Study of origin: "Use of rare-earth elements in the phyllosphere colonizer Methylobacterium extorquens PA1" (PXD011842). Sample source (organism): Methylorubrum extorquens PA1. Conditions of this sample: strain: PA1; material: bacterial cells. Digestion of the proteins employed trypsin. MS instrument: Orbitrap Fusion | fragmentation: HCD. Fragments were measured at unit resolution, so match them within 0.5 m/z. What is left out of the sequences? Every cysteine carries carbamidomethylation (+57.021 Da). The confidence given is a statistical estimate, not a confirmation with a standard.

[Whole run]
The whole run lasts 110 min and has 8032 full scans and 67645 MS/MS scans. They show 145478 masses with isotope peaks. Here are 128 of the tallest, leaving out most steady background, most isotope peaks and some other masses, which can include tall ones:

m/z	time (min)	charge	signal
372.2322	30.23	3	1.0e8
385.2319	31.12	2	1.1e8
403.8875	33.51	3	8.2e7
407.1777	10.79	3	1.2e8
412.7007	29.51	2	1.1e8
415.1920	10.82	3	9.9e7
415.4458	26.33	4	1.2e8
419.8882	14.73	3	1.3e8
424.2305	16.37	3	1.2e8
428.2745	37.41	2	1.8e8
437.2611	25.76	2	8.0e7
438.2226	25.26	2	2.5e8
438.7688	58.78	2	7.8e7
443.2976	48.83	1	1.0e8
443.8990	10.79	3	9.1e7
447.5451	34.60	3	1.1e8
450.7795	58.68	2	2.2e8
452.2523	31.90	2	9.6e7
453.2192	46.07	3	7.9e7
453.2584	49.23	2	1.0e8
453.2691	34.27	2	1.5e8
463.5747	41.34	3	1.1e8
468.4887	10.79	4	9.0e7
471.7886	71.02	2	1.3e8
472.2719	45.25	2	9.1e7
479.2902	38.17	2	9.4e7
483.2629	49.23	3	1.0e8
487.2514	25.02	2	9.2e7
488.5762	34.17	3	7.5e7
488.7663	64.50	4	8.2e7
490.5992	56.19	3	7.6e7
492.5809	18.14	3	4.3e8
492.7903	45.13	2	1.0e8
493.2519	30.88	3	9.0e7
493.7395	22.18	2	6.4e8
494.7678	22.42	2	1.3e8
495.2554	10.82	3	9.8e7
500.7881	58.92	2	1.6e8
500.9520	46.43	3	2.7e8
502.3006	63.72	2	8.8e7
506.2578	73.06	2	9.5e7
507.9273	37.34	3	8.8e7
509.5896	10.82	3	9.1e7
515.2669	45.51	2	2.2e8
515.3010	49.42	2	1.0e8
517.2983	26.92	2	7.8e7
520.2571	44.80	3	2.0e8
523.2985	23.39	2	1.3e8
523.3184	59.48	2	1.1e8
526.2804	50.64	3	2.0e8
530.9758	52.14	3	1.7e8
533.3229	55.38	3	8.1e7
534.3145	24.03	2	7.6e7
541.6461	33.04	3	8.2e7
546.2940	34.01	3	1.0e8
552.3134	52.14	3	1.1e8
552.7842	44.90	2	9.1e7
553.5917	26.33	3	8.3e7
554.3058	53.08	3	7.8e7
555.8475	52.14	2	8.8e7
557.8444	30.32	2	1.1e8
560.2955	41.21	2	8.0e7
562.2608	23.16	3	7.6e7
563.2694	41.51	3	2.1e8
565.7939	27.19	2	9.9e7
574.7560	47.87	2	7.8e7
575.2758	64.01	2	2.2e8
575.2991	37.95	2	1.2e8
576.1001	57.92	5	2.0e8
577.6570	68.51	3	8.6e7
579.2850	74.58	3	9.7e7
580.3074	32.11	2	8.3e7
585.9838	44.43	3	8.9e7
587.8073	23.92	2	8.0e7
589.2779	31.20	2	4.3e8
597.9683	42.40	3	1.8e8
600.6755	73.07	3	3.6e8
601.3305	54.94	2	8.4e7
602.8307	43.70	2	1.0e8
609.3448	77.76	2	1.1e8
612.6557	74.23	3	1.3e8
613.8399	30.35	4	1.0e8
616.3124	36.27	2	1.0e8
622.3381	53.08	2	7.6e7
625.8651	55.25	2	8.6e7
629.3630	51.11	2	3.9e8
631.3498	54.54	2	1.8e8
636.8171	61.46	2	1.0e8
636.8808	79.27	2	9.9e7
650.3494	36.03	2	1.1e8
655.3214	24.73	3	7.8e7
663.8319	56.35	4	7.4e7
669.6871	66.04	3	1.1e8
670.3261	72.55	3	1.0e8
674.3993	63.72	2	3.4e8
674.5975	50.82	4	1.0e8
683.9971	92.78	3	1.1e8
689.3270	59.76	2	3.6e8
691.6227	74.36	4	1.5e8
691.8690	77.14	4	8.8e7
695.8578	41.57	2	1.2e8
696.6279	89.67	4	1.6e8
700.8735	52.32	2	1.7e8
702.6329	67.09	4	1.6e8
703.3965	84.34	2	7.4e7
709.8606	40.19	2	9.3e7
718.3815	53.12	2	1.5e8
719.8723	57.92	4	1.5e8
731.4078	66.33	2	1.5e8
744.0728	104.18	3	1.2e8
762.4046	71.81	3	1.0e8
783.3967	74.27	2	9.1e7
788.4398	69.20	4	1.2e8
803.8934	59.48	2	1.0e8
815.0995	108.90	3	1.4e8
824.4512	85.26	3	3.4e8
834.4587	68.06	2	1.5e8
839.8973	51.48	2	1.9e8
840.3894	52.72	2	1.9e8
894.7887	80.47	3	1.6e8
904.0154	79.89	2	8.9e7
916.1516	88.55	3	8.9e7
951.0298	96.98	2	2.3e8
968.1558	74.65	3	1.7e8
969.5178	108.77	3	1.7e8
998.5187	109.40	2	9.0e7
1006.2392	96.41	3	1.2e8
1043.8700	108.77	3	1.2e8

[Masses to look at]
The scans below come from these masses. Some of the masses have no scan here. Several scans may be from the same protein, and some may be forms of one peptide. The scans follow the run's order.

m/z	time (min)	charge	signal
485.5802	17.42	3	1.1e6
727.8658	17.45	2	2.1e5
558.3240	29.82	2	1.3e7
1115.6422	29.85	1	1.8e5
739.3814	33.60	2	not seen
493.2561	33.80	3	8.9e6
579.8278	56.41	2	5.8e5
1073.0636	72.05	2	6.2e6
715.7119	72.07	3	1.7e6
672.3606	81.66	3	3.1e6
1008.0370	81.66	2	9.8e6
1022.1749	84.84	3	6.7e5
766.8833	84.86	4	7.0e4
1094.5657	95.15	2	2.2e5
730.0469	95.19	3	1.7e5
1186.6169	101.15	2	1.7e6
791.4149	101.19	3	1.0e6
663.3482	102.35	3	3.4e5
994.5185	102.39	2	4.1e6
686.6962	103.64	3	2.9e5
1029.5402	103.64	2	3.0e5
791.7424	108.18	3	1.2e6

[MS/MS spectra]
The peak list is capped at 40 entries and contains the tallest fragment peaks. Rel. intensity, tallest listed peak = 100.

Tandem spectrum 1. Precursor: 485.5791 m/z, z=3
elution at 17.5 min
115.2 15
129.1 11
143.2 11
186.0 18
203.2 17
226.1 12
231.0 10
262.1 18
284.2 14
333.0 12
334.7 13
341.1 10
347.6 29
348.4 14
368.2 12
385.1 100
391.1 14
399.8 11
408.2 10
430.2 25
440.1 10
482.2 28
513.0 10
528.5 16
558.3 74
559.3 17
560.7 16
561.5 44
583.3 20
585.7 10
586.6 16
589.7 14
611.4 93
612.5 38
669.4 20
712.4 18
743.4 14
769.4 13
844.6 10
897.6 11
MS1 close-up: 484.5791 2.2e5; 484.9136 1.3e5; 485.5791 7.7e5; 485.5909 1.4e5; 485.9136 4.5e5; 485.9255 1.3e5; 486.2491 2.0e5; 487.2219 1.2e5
Assignment: RIDPETGQAGPADK
Reliability: confident, 99%
Could also be: nothing close
From: Sulfate adenylyltransferase subunit 1 (cysN, A9W4X1, Methylorubrum extorquens)
Annotated peaks:
- a1 or y1-H2O, 129.1
- y2, 262.1
- y7-H2O 2+, 334.7
- b3-NH3, 368.2
- b7 2+ or b3, 385.1
- y4, 430.2
- b4, 482.2
- y6, 558.3
- y6 iso1, 559.3
- b11 2+, 561.5
- a5, 583.3
- b5, 611.4
- b5 iso1, 612.5
- y7-NH3, 669.4
- b6, 712.4
- y8, 743.4
- b7, 769.4
- y9, 844.6

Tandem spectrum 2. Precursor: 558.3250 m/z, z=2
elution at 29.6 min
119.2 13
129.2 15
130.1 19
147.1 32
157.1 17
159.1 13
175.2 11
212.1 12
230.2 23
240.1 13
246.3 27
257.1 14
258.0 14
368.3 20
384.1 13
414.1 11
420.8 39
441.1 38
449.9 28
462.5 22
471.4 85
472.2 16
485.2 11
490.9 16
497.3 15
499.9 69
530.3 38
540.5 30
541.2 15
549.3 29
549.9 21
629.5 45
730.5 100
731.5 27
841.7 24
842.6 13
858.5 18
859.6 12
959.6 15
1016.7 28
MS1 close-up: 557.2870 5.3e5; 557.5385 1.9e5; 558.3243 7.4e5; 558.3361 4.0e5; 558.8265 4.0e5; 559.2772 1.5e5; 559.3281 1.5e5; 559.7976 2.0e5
Assignment: VGTQTVNAVVK
Reliability: confident, 99%
Could also be: nothing close
From: Sulfate adenylyltransferase subunit 1 (cysN, A9W4X1, Methylorubrum extorquens)
Annotated peaks:
- a2 or y1-H2O, 129.2
- y1-NH3, 130.1
- y1, 147.1
- b2, 157.1
- a3, 230.2
- b3-H2O, 240.1
- y2, 246.3
- b3, 258.0
- b4-H2O, 368.3
- y5, 530.3
- precursor-H2O 2+, 549.3
- y6, 629.5
- y7, 730.5
- y7 iso1, 731.5
- y8, 858.5
- y8 iso1, 859.6
- y9, 959.6
- y10, 1016.7

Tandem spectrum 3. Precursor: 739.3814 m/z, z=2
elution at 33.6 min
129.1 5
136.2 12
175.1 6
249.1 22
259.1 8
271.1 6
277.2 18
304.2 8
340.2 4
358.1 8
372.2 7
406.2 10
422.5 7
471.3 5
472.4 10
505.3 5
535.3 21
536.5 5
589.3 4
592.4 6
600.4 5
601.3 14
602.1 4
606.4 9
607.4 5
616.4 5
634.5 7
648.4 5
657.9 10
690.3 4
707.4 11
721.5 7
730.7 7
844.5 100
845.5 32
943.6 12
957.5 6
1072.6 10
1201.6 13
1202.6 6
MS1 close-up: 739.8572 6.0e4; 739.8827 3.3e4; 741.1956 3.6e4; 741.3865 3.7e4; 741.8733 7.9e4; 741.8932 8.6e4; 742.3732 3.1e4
Assignment: YLEEVPVKSEER
Reliability: confident, 99%
Could also be: nothing close
From: Sulfate adenylyltransferase subunit 1 (cysN, A9W4X1, Methylorubrum extorquens)
Annotated peaks:
- y1, 175.1
- a2, 249.1
- b2-H2O, 259.1
- b2, 277.2
- y2, 304.2
- b3, 406.2
- y8 2+, 472.4
- b4, 535.3
- y10-H2O 2+, 592.4
- y10 2+, 601.3
- a5, 606.4
- b5-H2O, 616.4
- b5, 634.5
- y5, 648.4
- y11 2+, 657.9
- y7, 844.5
- y7 iso1, 845.5
- y8, 943.6
- y9, 1072.6
- y10, 1201.6
- y10 iso1, 1202.6

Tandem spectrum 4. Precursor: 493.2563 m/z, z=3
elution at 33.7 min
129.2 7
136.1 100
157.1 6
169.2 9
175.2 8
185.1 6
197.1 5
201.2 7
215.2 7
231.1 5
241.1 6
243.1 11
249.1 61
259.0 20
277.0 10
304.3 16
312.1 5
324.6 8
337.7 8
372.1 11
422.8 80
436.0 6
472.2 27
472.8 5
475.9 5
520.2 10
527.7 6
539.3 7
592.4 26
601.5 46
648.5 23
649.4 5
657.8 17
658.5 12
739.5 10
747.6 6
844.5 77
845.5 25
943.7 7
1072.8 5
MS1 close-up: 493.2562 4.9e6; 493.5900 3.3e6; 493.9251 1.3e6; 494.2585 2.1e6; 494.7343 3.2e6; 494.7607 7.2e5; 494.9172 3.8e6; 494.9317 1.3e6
The same neutral mass as scan 3, in a different charge state and at about the same time. Shared peaks include scan 3's y2, y5, y7, y8, y8 2+, y9, y10 2+ and y11 2+.
Assignment: YLEEVPVKSEER
Reliability: confident, 99%
Could also be: nothing close
From: Sulfate adenylyltransferase subunit 1 (cysN, A9W4X1, Methylorubrum extorquens)
Annotated peaks:
- imm(Y), 136.1
- y1-H2O, 157.1
- y1, 175.2
- a2, 249.1
- b2, 277.0
- y2, 304.3
- y7 2+, 422.8
- y8 2+, 472.2
- y4, 520.2
- y10-H2O 2+, 592.4
- y10 2+, 601.5
- y5, 648.5
- y5 iso1, 649.4
- y11 2+, 657.8
- y6, 747.6
- y7, 844.5
- y7 iso1, 845.5
- y8, 943.7
- y9, 1072.8

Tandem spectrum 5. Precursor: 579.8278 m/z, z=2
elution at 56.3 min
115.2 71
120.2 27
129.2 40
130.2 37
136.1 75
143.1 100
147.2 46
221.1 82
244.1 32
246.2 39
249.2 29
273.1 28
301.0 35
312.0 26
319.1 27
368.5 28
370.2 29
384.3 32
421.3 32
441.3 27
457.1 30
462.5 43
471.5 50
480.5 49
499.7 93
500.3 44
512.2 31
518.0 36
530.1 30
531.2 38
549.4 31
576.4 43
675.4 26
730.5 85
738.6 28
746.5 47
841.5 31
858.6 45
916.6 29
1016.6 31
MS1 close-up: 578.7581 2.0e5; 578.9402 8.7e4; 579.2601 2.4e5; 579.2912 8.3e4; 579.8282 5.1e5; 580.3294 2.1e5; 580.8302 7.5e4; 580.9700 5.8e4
Against scan 2, the neutral mass is about 43.01 Da heavier. The peaks in common include scan 2's y1, y2, y7, y8 and y10. Shifted by that mass: scan 2's b3 to 301.0.
Assignment: [Carbamyl]-VGTQTVNAVVK
Reliability: fairly confident, 85%
Could also be: nothing close
From: Sulfate adenylyltransferase subunit 1 (cysN, A9W4X1, Methylorubrum extorquens)
Annotated peaks:
- a1, 115.2
- y1-H2O, 129.2
- b1, 143.1
- y1, 147.2
- y2, 246.2
- a3, 273.1
- b3, 301.0
- y9 2+, 480.5
- b5 or y5, 530.1
- y7, 730.5
- y8, 858.6
- y10, 1016.6

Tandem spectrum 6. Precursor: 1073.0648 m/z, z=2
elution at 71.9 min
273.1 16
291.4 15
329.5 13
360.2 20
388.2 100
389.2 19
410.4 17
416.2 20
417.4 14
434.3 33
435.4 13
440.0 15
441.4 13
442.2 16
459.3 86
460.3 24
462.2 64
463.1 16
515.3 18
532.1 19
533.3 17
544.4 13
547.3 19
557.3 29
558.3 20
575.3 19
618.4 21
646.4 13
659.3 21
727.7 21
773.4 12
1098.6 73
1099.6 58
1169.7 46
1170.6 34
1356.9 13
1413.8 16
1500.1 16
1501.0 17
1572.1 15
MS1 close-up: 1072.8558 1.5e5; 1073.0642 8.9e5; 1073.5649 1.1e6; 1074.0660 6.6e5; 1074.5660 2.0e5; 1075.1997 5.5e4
Assignment: GFSGLIASGSVAPGDAVTVAPSGK
Reliability: fairly confident, 90%
Could also be: nothing close
From: Sulfate adenylyltransferase subunit 1 (cysN, A9W4X1, Methylorubrum extorquens)
Annotated peaks:
- y3-H2O, 273.1
- y4, 388.2
- y4 iso1, 389.2
- a5, 434.3
- y5-NH3, 442.2
- y5, 459.3
- y5 iso1, 460.3
- b5, 462.2
- b5 iso1, 463.1
- a6, 547.3
- b6-H2O, 557.3
- y6, 558.3
- b6, 575.3
- a7, 618.4
- b7, 646.4
- y7, 659.3
- b9-NH3, 773.4
- y12, 1098.6
- y12 iso1, 1099.6
- y13, 1169.7
- y13 iso1, 1170.6

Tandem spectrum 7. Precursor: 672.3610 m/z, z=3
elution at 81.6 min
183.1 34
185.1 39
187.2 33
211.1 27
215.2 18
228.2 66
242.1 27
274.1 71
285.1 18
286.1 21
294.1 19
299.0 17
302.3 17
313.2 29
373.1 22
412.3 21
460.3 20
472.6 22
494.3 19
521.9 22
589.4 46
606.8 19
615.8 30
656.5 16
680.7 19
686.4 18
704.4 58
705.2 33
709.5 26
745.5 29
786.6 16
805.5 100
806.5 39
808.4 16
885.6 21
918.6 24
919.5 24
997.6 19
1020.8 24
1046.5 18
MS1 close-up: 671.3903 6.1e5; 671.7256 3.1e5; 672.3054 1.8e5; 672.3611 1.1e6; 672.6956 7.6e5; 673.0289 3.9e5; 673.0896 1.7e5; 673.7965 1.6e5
Assignment: GAVIATSDAPLTLTDSLDVR
Reliability: fairly confident, 90%
Could also be: nothing close
From: Sulfate adenylyltransferase subunit 1 (cysN, A9W4X1, Methylorubrum extorquens)
Annotated peaks:
- b3, 228.2
- y2, 274.1
- a4, 313.2
- b5, 412.3
- y5, 589.4
- y11 2+, 615.8
- b14 2+, 656.5
- y6-H2O, 686.4
- y6, 704.4
- y6 iso1, 705.2
- y7, 805.5
- y7 iso1, 806.5
- y17-H2O 2+, 885.6
- y8, 918.6

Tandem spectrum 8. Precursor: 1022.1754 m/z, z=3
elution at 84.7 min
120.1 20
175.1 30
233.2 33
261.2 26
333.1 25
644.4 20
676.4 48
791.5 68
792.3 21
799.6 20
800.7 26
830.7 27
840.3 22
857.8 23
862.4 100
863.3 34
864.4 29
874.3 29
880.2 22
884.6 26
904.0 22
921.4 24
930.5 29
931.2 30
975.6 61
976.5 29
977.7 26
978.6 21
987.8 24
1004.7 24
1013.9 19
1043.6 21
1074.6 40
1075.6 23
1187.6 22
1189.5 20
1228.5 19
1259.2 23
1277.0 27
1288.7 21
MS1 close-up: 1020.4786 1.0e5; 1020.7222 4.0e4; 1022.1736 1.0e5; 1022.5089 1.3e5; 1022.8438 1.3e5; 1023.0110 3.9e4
Assignment: IFTADGDLERASEGQSVTLVLADEVDASR
Reliability: confident, 99%
Could also be: nothing close
From: Sulfate adenylyltransferase subunit 1 (cysN, A9W4X1, Methylorubrum extorquens)
Annotated peaks:
- imm(F), 120.1
- y1, 175.1
- a2, 233.2
- b2, 261.2
- y3, 333.1
- y6, 676.4
- y7, 791.5
- y7 iso1, 792.3
- y16 2+ or b16-H2O 2+, 830.7
- y8, 862.4
- y8 iso1, 863.3
- b17-H2O 2+, 880.2
- y9, 975.6
- y9 iso1, 976.5
- y10, 1074.6
- y10 iso1, 1075.6
- y11, 1187.6
- b11, 1189.5
- y24 2+, 1259.2
- y12, 1288.7

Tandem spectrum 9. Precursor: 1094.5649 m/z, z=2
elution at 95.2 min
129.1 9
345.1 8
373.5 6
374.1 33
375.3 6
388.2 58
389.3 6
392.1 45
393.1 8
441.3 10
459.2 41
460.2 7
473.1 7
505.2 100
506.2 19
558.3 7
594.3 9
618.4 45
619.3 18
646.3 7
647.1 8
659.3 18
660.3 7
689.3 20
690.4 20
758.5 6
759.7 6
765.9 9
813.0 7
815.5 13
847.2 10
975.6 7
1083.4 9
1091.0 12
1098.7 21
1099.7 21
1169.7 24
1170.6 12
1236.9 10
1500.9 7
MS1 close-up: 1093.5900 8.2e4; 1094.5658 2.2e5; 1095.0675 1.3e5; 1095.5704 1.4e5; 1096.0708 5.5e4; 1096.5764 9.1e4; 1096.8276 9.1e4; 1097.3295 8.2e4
Assignment: [Carbamyl]-GFSGLIASGSVAPGDAVTVAPSGK
Reliability: tentative, 40%
Could also be: nothing close
From: Sulfate adenylyltransferase subunit 1 (cysN, A9W4X1, Methylorubrum extorquens), if the peptide is right
Annotated peaks:
- y1-H2O, 129.1
- b4-H2O, 374.1
- y4, 388.2
- y4 iso1, 389.3
- b4, 392.1
- b4 iso1, 393.1
- y5-H2O, 441.3
- y5, 459.2
- y5 iso1, 460.2
- b5, 505.2
- b5 iso1, 506.2
- y6, 558.3
- b6, 618.4
- b6 iso1, 619.3
- y7, 659.3
- y7 iso1, 660.3
- b7, 689.3
- b9-H2O, 815.5
- y12, 1098.7
- y13, 1169.7
- y13 iso1, 1170.6

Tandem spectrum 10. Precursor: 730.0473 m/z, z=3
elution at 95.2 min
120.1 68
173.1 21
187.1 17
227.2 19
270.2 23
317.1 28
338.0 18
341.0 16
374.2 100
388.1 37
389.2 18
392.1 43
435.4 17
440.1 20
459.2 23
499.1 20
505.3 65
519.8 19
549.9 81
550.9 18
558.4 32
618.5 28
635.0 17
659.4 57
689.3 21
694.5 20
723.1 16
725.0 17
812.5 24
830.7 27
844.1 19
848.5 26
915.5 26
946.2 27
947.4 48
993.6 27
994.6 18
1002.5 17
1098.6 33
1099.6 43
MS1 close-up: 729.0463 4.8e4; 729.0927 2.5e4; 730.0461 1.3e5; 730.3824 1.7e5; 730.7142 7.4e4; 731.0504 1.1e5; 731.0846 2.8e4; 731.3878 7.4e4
Assignment: [Carbamyl]-GFSGLIASGSVAPGDAVTVAPSGK
Reliability: tentative, 40%
Could also be: nothing close
From: Sulfate adenylyltransferase subunit 1 (cysN, A9W4X1, Methylorubrum extorquens), if the peptide is right
Annotated peaks:
- imm(F), 120.1
- y2-NH3, 187.1
- b3-H2O, 317.1
- b4-H2O, 374.2
- y4, 388.1
- b4, 392.1
- y5, 459.2
- b5, 505.3
- y12 2+, 549.9
- y6, 558.4
- y14 2+, 635.0
- y7, 659.4
- b7, 689.3
- y9-NH3, 812.5
- y12, 1098.6

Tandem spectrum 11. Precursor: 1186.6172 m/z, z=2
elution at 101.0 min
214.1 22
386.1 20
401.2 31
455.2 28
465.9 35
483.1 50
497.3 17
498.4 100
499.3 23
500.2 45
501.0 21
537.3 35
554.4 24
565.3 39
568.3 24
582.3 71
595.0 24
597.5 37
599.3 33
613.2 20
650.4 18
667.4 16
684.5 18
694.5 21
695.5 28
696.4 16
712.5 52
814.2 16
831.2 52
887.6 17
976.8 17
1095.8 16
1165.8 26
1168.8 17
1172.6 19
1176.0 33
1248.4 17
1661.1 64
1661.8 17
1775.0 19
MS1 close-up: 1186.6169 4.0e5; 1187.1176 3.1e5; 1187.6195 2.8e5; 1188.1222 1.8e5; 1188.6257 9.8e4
Assignment: NGDNVVLPGTAATWYTDVPLLR
Reliability: fairly confident, 90%
Could also be: nothing close
From: Sulfate adenylyltransferase subunit 1 (cysN, A9W4X1, Methylorubrum extorquens)
Annotated peaks:
- b4, 401.2
- b5-NH3, 483.1
- y4, 498.4
- y4 iso1, 499.3
- b5, 500.2
- b6-NH3, 582.3
- y5, 597.5
- b6, 599.3
- a7, 684.5
- b7-NH3 or y6-NH3, 695.5
- y6 or b7, 712.5
- y15 2+, 831.2
- y16 2+, 887.6
- y8, 976.8
- y15, 1661.1

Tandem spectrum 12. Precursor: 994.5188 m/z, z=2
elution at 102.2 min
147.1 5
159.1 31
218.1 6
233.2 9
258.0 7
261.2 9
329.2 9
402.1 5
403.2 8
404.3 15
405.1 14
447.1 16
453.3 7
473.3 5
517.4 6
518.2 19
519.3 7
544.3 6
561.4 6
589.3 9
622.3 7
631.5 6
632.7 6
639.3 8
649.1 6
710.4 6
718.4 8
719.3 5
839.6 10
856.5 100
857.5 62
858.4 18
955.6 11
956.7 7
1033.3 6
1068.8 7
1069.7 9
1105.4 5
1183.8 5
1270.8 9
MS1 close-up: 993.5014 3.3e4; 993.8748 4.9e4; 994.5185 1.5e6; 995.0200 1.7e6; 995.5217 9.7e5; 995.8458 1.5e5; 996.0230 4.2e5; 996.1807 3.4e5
Assignment: LFWAAESDLVPGANLWAK
Reliability: confident, 99%
Could also be: nothing close
From: Sulfate adenylyltransferase subunit 1 (cysN, A9W4X1, Methylorubrum extorquens)
Annotated peaks:
- y1, 147.1
- imm(W), 159.1
- y2, 218.1
- a2, 233.2
- b2, 261.2
- y3, 404.3
- b3, 447.1
- y4, 517.4
- b4, 518.2
- b4 iso1, 519.3
- a5, 561.4
- b5, 589.3
- y5, 631.5
- b6, 718.4
- y8-NH3, 839.6
- y8, 856.5
- y8 iso1, 857.5
- y9, 955.6
- y9 iso1, 956.7
- y10, 1068.8
- y12, 1270.8

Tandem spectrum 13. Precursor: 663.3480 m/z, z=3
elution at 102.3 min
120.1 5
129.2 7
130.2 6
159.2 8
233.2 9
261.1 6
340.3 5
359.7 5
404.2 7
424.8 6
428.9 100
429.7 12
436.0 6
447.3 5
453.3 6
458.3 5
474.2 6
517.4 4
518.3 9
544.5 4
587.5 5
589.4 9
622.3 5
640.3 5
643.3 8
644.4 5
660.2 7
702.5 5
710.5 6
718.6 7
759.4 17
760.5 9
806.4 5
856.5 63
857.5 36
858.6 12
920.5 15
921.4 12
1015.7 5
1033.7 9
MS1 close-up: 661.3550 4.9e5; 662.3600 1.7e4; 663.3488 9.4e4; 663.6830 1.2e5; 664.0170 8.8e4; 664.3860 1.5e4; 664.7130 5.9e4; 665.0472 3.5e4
Same neutral mass as scan 12, in a different charge state and at about the same time. The peaks in common include scan 12's b2, b3, b4, b5, b6, y3 and y8.
Assignment: LFWAAESDLVPGANLWAK
Reliability: confident, 99%
Could also be: nothing close
From: Sulfate adenylyltransferase subunit 1 (cysN, A9W4X1, Methylorubrum extorquens)
Annotated peaks:
- imm(F), 120.1
- y1-H2O, 129.2
- imm(W), 159.2
- a2, 233.2
- b2, 261.1
- y3, 404.2
- y8 2+, 428.9
- b3, 447.3
- b4, 518.3
- b5, 589.4
- y6, 702.5
- b6, 718.6
- y7, 759.4
- y7 iso1, 760.5
- y8, 856.5
- y8 iso1, 857.5
- b8, 920.5
- b9, 1033.7

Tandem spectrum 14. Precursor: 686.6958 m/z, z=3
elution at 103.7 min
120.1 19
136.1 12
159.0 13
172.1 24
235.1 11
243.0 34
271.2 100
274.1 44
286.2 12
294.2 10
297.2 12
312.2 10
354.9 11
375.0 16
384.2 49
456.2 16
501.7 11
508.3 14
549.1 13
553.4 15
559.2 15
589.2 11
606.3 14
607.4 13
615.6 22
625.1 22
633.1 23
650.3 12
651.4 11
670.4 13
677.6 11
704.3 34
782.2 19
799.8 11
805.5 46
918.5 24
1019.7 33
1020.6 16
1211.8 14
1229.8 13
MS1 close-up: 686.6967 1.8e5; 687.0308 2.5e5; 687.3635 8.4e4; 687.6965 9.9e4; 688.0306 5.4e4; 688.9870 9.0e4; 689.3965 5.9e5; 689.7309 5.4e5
Relative to scan 7, this peptide measures about 43.00 Da heavier. Recurring here: that scan's y2, y5, y6, y7, y8 and y11 2+. Shifted by that mass: that scan's b3 to 271.2.
Assignment: [Carbamyl]-GAVIATSDAPLTLTDSLDVR
Reliability: fairly confident, 90%
Could also be: nothing close
From: Sulfate adenylyltransferase subunit 1 (cysN, A9W4X1, Methylorubrum extorquens)
Annotated peaks:
- b3 2+, 136.1
- b2, 172.1
- a3, 243.0
- b3, 271.2
- y2, 274.1
- b4, 384.2
- y5, 589.2
- y11 2+, 615.6
- y6, 704.3
- y7, 805.5
- y8, 918.5
- y9, 1019.7
- y9 iso1, 1020.6

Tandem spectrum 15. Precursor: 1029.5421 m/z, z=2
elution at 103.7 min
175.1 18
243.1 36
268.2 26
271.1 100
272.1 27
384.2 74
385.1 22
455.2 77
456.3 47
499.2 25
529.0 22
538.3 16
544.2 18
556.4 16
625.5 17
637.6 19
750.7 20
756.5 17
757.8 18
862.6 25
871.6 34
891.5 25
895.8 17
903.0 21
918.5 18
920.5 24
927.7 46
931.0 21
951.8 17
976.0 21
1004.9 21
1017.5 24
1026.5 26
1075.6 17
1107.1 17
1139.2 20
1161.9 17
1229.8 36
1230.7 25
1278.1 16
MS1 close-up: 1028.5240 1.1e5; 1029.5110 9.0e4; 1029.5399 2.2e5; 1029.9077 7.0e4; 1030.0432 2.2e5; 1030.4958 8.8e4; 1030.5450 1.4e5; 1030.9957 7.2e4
Assignment: [Carbamyl]-GAVIATSDAPLTLTDSLDVR
Reliability: tentative, 40%
Could also be: nothing close
From: Sulfate adenylyltransferase subunit 1 (cysN, A9W4X1, Methylorubrum extorquens), if the peptide is right
Annotated peaks:
- y1, 175.1
- a3, 243.1
- b3, 271.1
- b4, 384.2
- b4 iso1, 385.1
- b5, 455.2
- b6-H2O, 538.3
- b6, 556.4
- y8, 918.5
- y11, 1229.8
- y11 iso1, 1230.7

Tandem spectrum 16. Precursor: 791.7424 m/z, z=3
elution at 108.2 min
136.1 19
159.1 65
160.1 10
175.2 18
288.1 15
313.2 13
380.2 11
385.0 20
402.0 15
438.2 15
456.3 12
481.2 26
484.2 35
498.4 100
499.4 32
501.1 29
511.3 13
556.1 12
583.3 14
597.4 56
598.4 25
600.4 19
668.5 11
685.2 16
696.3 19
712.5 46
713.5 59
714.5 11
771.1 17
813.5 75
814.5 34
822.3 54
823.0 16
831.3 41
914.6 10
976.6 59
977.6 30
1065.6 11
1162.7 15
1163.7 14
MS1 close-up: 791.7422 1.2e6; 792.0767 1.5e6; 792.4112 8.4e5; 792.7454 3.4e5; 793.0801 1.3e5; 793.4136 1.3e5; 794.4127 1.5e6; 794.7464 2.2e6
Relative to scan 11, the neutral mass is about 0.99 Da heavier. Shared peaks include that scan's y4, y5 and y8.
Assignment: N[Deamidated]GDNVVLPGTAATWYTDVPLLR
Reliability: leaning, 70%
Could also be: NGDN[Deamidated]VVLPGTAATWYTDVPLLR - doubtful, 20%
From: Sulfate adenylyltransferase subunit 1 (cysN, A9W4X1, Methylorubrum extorquens)
Annotated peaks (first sequence):
- imm(Y), 136.1
- imm(W), 159.1
- y1, 175.2
- b3, 288.1
- b5-NH3, 484.2
- y4, 498.4
- y4 iso1, 499.4
- b5, 501.1
- b11-H2O 2+, 511.3
- b12 2+, 556.1
- b6-NH3, 583.3
- y5, 597.4
- y5 iso1, 598.4
- b6, 600.4
- b7-NH3, 696.3
- y6, 712.5
- b7, 713.5
- b7 iso1, 714.5
- y7, 813.5
- y7 iso1, 814.5
- y15 2+ or b16 2+, 831.3
- y8, 976.6
- y8 iso1, 977.6
- y9, 1162.7
- y9 iso1, 1163.7

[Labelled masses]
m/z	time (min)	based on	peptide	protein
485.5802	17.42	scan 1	RIDPETGQAGPADK	cysN
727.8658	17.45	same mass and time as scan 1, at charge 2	RIDPETGQAGPADK	cysN
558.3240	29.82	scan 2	VGTQTVNAVVK	cysN
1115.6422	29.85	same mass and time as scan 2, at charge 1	VGTQTVNAVVK	cysN
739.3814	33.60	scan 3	YLEEVPVKSEER	cysN
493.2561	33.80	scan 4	YLEEVPVKSEER	cysN
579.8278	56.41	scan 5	[Carbamyl]-VGTQTVNAVVK	cysN
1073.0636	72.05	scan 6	GFSGLIASGSVAPGDAVTVAPSGK	cysN
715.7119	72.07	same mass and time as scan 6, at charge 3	GFSGLIASGSVAPGDAVTVAPSGK	cysN
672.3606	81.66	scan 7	GAVIATSDAPLTLTDSLDVR	cysN
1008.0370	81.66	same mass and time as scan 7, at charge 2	GAVIATSDAPLTLTDSLDVR	cysN
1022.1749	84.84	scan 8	IFTADGDLERASEGQSVTLVLADEVDASR	cysN
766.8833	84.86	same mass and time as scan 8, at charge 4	IFTADGDLERASEGQSVTLVLADEVDASR	cysN
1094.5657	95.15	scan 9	[Carbamyl]-GFSGLIASGSVAPGDAVTVAPSGK (only a guess)	cysN, if the peptide is right
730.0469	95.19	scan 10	[Carbamyl]-GFSGLIASGSVAPGDAVTVAPSGK (only a guess)	cysN, if the peptide is right
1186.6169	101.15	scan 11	NGDNVVLPGTAATWYTDVPLLR	cysN
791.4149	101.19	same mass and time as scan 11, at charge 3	NGDNVVLPGTAATWYTDVPLLR	cysN
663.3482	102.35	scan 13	LFWAAESDLVPGANLWAK	cysN
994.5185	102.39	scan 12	LFWAAESDLVPGANLWAK	cysN
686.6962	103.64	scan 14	[Carbamyl]-GAVIATSDAPLTLTDSLDVR	cysN
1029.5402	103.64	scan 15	[Carbamyl]-GAVIATSDAPLTLTDSLDVR (only a guess)	cysN, if the peptide is right
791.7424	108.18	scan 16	N[Deamidated]GDNVVLPGTAATWYTDVPLLR (site uncertain)	cysN

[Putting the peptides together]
- Scans 1, 2, 3, 4, 5, 6, 7, 8, 11, 12, 13, 14 and 16: 8 peptides of Sulfate adenylyltransferase subunit 1 (cysN, A9W4X1, Methylorubrum extorquens). These scans cover residues 205-238, 258-281, 288-365 and 370-383 of its 469 residues. Scans 9, 10 and 15 may belong here too.